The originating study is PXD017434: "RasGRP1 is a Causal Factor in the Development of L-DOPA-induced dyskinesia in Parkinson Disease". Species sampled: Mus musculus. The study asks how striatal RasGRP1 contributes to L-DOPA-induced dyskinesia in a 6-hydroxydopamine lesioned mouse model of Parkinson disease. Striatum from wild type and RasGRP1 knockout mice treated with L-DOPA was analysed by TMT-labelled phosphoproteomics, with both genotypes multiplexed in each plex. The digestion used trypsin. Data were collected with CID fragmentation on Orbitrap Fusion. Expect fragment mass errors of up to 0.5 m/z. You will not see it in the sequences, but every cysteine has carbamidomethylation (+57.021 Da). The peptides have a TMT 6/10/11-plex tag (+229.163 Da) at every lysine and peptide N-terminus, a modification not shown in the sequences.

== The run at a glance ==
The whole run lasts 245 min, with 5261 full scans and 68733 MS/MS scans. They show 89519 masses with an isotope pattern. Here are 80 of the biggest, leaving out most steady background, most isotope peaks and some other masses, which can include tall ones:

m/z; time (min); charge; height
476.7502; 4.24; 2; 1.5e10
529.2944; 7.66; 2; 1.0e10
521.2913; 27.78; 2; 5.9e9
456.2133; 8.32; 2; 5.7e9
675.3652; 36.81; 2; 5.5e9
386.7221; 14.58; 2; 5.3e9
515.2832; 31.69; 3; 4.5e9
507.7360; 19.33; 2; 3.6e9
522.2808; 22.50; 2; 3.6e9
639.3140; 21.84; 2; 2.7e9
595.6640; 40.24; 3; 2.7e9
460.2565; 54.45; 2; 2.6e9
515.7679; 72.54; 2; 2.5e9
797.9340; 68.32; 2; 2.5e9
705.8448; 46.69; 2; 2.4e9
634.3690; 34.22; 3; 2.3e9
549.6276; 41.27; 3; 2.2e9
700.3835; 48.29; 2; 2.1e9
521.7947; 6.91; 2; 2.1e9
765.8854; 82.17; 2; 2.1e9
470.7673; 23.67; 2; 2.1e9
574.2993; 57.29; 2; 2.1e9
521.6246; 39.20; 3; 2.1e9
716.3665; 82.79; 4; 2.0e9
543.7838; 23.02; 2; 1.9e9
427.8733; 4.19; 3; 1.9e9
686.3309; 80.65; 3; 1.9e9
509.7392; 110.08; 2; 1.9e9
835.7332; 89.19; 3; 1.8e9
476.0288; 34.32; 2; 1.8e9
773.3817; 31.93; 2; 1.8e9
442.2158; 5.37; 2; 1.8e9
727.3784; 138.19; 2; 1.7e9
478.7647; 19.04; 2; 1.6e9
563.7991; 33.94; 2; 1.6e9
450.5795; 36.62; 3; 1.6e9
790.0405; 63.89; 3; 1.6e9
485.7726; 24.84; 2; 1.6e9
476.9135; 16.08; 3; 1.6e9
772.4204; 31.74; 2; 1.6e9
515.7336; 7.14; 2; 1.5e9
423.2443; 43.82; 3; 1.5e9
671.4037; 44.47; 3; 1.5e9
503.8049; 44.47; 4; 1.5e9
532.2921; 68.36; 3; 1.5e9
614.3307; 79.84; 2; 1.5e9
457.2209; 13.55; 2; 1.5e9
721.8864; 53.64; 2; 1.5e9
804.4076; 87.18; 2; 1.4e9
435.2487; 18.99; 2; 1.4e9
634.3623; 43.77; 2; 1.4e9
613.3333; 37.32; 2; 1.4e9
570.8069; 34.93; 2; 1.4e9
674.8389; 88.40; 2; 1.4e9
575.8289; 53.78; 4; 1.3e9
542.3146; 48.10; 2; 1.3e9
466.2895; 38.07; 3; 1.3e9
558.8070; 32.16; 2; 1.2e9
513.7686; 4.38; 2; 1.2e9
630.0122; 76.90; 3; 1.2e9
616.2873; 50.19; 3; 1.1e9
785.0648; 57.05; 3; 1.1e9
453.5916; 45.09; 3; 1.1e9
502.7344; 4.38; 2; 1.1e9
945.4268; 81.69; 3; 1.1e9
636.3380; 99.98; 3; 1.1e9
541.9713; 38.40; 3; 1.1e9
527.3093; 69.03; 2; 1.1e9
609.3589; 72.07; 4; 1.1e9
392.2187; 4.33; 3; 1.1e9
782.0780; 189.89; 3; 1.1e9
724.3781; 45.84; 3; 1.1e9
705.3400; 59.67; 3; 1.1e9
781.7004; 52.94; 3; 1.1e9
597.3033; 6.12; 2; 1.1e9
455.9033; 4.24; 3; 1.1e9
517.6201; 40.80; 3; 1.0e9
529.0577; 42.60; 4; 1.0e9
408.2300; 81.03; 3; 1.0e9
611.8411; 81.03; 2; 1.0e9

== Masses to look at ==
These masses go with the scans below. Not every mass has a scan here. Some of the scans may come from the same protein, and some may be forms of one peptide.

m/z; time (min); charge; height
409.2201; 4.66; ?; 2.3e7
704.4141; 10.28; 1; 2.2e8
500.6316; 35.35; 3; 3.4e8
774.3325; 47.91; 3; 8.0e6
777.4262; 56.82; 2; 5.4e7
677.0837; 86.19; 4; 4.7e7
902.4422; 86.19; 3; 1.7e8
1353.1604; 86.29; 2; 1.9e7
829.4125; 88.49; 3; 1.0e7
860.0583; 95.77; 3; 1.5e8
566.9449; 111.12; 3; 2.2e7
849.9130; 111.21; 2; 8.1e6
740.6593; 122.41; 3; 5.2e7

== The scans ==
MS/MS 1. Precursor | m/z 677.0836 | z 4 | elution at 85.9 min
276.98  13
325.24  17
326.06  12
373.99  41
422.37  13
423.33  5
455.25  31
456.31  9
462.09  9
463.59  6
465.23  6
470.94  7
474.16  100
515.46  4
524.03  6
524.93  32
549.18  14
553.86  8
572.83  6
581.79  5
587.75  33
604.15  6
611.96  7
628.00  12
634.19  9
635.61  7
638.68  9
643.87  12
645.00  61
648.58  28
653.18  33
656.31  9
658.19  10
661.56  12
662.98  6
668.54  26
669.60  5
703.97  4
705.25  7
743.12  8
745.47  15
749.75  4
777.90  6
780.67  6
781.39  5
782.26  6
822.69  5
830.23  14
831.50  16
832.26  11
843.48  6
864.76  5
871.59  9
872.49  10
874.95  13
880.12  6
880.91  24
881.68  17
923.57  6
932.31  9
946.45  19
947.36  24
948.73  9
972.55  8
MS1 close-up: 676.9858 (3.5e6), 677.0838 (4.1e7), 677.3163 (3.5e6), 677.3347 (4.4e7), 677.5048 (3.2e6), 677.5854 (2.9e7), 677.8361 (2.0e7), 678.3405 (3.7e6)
Call: PQPPPPPPS(+79.97)AASPGATPGSATASAER
Estimated confidence: fairly high, 90%
Labelled peaks:
mz,ion
462.09,y4+
634.19,y6+
705.25,y7+
946.45,y10+
474.16,y10++
932.31,y20++
455.25,b2+
373.99,b5++
843.48,b6+
830.23,b15++
880.91,b16++
745.47,b14-H3PO4++
871.59,b16-H2O++
880.12,b17-H3PO4++
831.50,b16-H3PO4++ or y9-H2O+
456.31,b2+ isotope

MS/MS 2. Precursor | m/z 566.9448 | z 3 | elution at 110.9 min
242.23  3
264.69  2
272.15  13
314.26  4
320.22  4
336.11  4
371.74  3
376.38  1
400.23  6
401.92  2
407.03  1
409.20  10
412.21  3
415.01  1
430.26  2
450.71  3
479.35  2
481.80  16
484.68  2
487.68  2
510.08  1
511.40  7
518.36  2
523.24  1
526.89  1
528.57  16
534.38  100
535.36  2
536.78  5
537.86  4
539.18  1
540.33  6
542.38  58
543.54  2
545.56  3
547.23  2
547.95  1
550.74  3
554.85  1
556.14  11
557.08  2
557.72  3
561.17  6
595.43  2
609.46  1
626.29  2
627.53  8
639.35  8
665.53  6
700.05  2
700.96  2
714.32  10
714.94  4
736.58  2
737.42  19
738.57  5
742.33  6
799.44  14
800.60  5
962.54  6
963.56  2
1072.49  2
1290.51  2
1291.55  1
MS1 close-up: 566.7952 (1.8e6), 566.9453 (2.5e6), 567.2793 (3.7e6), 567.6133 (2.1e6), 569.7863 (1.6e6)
Call: IS(+79.97)VQYGDAFHPR
Estimated confidence: high, 99%
Labelled peaks:
mz,ion
272.15,y2+
409.20,y3+
556.14,y4+
314.26,y5++
742.33,y6+
371.74,y6++
799.44,y7+
400.23,y7++
962.54,y8+
481.80,y8++
737.42,b4+
1072.49,b7+
714.32,b10++
412.21,b2-H3PO4+
511.40,b3-H3PO4+
639.35,b4-H3PO4+
487.68,b7-H3PO4++
665.53,b10-H3PO4++
534.38,parent-H3PO4+++
557.08,y4+ isotope
738.57,b4+ isotope
800.60,y7+ isotope
963.56,y8+ isotope

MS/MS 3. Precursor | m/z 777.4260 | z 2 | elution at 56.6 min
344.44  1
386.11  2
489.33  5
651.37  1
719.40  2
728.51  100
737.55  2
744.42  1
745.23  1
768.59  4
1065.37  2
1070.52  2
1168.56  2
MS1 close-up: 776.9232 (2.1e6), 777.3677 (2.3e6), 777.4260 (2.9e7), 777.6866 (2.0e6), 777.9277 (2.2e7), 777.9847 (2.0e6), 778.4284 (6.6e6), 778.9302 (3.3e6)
Call: RPS(+79.97)VNSDLK
Estimated confidence: low, 50%
Other contenders: RPSVNS(+79.97)DLK (very low, 35%)
Localization is not certain.
Labelled peaks (top candidate):
mz,ion
489.33,y2+
1065.37,b7+
1070.52,y8-H3PO4+
651.37,b4-H3PO4+
728.51,parent-H3PO4++
768.59,parent-H2O++

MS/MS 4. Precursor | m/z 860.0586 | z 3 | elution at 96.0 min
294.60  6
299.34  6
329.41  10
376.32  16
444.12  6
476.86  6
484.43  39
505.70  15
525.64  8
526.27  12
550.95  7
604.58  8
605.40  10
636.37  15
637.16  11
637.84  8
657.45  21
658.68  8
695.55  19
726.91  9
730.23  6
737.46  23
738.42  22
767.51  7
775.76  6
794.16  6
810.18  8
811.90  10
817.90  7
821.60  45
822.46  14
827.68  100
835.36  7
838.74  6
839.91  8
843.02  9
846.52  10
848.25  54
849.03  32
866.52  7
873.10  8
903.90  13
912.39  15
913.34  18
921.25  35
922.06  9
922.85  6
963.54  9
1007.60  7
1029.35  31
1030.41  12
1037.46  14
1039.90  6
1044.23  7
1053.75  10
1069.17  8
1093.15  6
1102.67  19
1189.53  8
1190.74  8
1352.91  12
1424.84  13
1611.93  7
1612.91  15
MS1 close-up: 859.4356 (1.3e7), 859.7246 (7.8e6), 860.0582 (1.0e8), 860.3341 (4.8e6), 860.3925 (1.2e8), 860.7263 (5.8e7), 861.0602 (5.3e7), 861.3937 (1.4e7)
Call: TTRS(+79.97)PDTSAYCYETMEK
Estimated confidence: medium, 80%
Labelled peaks:
mz,ion
376.32,y1+
636.37,y3+
737.46,y4+
866.52,y5+
1029.35,y6+
1189.53,y7+
1611.93,y11+
294.60,b3++
484.43,b6++
695.55,b10++
775.76,b11++
921.25,b13++
1037.46,b15++
657.45,b4-H3PO4+
329.41,b4-H3PO4++
835.36,b5-NH3+
1093.15,b16-H2O++
848.25,b12-H2O++ or b12-NH3++
912.39,y13++ or b13-H2O++
827.68,parent-H3PO4+++
1030.41,y6+ isotope

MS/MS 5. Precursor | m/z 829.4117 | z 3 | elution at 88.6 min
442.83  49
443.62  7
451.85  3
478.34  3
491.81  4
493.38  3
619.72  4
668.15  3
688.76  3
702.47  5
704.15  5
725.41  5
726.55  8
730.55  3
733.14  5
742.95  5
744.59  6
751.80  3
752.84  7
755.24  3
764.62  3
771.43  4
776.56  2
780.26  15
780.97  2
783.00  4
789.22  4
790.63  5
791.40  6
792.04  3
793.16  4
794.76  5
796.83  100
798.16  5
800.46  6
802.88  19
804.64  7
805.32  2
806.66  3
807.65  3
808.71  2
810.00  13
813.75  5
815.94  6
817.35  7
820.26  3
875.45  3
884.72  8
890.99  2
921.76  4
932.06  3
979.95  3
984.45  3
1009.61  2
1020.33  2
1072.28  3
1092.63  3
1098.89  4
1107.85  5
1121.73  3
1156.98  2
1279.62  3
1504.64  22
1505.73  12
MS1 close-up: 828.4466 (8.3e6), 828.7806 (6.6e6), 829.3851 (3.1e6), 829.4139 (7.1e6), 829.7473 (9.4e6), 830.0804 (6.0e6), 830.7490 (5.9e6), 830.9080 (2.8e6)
Call: ITKT(+79.97)PQASTYSYETSDR
Estimated confidence: fairly high, 90%
Other contenders: IT(+79.97)KTPQASTYSYETSDR (very low, 5%)
Localization is not certain.
Labelled peaks (top candidate):
mz,ion
478.34,y4+
1020.33,y8+
1279.62,y11+
1504.64,y13+
752.84,y13++
884.72,b4-H3PO4+
442.83,b4-H3PO4++
810.00,b11-H3PO4++
1107.85,b16-H3PO4++
796.83,parent-H3PO4+++
1505.73,y13+ isotope

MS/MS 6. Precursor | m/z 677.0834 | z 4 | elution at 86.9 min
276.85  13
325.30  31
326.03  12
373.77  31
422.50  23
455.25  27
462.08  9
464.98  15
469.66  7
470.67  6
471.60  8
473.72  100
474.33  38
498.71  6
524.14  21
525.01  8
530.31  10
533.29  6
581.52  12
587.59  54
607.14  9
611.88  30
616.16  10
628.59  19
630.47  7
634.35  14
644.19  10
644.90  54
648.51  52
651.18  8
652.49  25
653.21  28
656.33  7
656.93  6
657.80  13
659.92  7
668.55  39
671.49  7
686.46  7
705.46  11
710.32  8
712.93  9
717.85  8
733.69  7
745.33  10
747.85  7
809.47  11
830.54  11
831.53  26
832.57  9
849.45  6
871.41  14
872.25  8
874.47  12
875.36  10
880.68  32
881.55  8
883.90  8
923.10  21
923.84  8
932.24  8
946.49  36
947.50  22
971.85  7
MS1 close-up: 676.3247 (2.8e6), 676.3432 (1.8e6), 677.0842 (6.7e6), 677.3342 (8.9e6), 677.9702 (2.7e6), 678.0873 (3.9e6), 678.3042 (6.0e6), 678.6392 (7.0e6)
The same precursor as scan 1. Shared peaks include scan 1's b2+, b16++, y4+, y6+, y7+, y10+, y10++ and y20++.
Call: PQPPPPPPS(+79.97)AASPGATPGSATASAER
Estimated confidence: fairly high, 90%
Labelled peaks:
mz,ion
462.08,y4+
533.29,y5+
634.35,y6+
705.46,y7+
849.45,y9+
946.49,y10+
473.72,y10++
932.24,y20++
455.25,b2+
325.30,b4++
880.68,b16++
671.49,y15-H2O++
871.41,b16-H2O++
831.53,b16-H3PO4++ or y9-H2O+
947.50,y10+ isotope

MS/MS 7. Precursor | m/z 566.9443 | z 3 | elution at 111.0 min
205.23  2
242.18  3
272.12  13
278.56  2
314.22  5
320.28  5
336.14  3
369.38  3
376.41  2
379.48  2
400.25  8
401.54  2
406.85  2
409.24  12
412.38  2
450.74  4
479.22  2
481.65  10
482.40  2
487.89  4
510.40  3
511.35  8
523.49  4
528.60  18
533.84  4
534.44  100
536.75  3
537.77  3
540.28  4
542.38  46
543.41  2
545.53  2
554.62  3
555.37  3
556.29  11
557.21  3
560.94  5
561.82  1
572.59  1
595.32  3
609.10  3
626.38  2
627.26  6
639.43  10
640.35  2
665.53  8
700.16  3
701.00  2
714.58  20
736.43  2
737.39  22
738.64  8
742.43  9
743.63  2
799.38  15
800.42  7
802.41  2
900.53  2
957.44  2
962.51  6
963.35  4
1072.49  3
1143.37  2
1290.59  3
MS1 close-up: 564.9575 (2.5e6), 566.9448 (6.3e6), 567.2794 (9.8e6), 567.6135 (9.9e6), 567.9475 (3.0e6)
Same precursor as scan 2 and at about the same time. Recurring here: scan 2's y3+, y4+, y5++, y6+, y7+, y7++, y8+ and y8++.
Call: IS(+79.97)VQYGDAFHPR
Estimated confidence: high, 99%
Labelled peaks:
mz,ion
272.12,y2+
409.24,y3+
205.23,y3++
556.29,y4+
627.26,y5+
314.22,y5++
742.43,y6+
799.38,y7+
400.25,y7++
962.51,y8+
481.65,y8++
595.32,y10++
510.40,b2+
737.39,b4+
900.53,b5+
957.44,b6+
479.22,b6++
1072.49,b7+
1290.59,b9+
714.58,b10++
412.38,b2-H3PO4+
511.35,b3-H3PO4+
639.43,b4-H3PO4+
487.89,b7-H3PO4++
523.49,b8-H3PO4++
665.53,b10-H3PO4++
534.44,parent-H3PO4+++
557.21,y4+ isotope
640.35,b4-H3PO4+ isotope
743.63,y6+ isotope
800.42,y7+ isotope
963.35,y8+ isotope

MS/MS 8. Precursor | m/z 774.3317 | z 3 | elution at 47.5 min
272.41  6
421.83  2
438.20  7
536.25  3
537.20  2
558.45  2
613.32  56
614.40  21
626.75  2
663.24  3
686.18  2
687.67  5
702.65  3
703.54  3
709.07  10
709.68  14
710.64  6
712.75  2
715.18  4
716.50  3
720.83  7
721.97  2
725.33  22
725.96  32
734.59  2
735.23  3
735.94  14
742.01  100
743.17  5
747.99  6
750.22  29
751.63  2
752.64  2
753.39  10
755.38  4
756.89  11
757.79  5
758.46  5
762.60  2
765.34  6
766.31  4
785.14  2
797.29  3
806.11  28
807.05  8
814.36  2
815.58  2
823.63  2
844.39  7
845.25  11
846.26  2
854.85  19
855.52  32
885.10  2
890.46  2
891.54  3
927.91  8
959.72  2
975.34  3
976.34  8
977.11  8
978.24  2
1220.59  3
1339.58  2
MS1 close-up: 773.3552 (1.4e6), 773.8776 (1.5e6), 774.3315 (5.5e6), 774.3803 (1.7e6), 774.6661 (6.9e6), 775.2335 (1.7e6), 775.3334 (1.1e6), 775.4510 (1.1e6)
Call: HMDPPPAPM(+15.99)QDRS(+79.97)PS(+79.97)PR
Estimated confidence: high, 99%
Labelled peaks:
mz,ion
272.41,y2+
536.25,y4+
709.68,y11++
854.85,y14++
613.32,b3+
709.07,y12-H3PO4++
806.11,y14-H3PO4++
844.39,b13-H3PO4++
976.34,b15-H3PO4++
742.01,parent-H3PO4+++
614.40,b3+ isotope

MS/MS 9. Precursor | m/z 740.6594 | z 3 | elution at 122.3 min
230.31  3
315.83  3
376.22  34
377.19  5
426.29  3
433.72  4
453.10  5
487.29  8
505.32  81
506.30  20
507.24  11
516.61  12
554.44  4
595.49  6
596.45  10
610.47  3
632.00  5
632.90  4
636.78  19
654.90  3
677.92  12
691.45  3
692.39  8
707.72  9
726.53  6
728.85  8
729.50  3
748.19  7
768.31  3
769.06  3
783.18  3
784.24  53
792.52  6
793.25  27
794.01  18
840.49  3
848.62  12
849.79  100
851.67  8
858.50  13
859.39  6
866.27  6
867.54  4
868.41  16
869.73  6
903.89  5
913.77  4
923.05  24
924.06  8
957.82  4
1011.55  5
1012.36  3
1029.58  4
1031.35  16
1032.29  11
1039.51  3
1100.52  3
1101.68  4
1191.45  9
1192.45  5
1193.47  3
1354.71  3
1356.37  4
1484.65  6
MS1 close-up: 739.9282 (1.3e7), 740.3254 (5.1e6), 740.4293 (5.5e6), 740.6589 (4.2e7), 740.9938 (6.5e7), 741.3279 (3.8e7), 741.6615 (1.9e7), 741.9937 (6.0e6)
Call: S(+79.97)PDTSAYCYETMEK
Estimated confidence: low, 50%
Other contenders: SPDTS(+79.97)AYCYETMEK (very low, 25%); SPDT(+79.97)SAYCYETMEK (very low, 15%); SPDTSAY(+79.97)CYETMEK (very low, 10%)
Localization is not certain.
Labelled peaks (top candidate):
mz,ion
376.22,y1+
505.32,y2+
866.27,y5+
433.72,y5++
1029.58,y6+
595.49,y7++
868.41,b6+
1031.35,b7+
516.61,b7++
1191.45,b8+
596.45,b8++
1354.71,b9+
677.92,b9++
793.25,b11++
858.50,b12++
923.05,b13++
487.29,y2-H2O+
1011.55,y6-H2O+
692.39,b4-H2O+
784.24,b11-H2O++
849.79,b12-H2O++
377.19,y1+ isotope
506.30,y2+ isotope
1012.36,y6-H2O+ isotope
1032.29,b7+ isotope
1192.45,b8+ isotope

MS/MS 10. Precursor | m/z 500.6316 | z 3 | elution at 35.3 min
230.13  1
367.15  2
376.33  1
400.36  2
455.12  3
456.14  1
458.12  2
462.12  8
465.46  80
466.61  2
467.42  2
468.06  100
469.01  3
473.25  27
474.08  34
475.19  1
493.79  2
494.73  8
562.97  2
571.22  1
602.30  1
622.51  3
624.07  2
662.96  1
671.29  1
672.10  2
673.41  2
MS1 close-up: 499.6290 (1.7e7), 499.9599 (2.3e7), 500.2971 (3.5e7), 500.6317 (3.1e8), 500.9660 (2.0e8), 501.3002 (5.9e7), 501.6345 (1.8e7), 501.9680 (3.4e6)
Call: SSS(+79.97)PVKK
Estimated confidence: very low, 15%
Other contenders: S(+79.97)SSPVKK (very low, 10%); SS(+79.97)SPVKK (very low, 5%)
Localization is not certain.
Labelled peaks (top candidate):
mz,ion
465.46,y4++
562.97,b6++
473.25,b3-H3PO4+
468.06,parent-H3PO4+++
494.73,parent-H2O+++

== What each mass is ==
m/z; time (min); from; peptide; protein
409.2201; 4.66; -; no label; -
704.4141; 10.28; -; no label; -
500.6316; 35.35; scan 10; SSS(+79.97)PVKK (only a guess); Map1b (or a close relative), if the peptide is right
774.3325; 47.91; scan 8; HMDPPPAPM(+15.99)QDRS(+79.97)PS(+79.97)PR; Map1b
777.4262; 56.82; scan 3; RPS(+79.97)VNSDLK (site uncertain); Rasd2
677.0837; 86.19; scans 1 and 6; PQPPPPPPS(+79.97)AASPGATPGSATASAER; -
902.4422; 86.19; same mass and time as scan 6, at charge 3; PQPPPPPPS(+79.97)AASPGATPGSATASAER; -
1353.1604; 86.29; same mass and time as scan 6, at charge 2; PQPPPPPPS(+79.97)AASPGATPGSATASAER; -
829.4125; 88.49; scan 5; ITKT(+79.97)PQASTYSYETSDR (site uncertain); Map1b
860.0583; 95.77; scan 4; TTRS(+79.97)PDTSAYCYETMEK (uncertain); Map1b, if the peptide is right
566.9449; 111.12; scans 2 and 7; IS(+79.97)VQYGDAFHPR; Rasd2
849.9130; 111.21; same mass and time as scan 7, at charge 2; IS(+79.97)VQYGDAFHPR; Rasd2
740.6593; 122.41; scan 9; S(+79.97)PDTSAYCYETMEK (site uncertain); Map1b

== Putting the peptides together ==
- Scans 2, 3 and 7: 2 peptides of GTP-binding protein Rhes (Rasd2, P63032). These scans cover residues 204-215 and 237-245 of its 266 residues.
- Scans 5, 8 and 9: 3 peptides of Microtubule-associated protein 1B (Map1b, P14873). These scans cover residues 2030-2060 and 2193-2209 of its 2464 residues. Scans 4 and 10 may belong here too.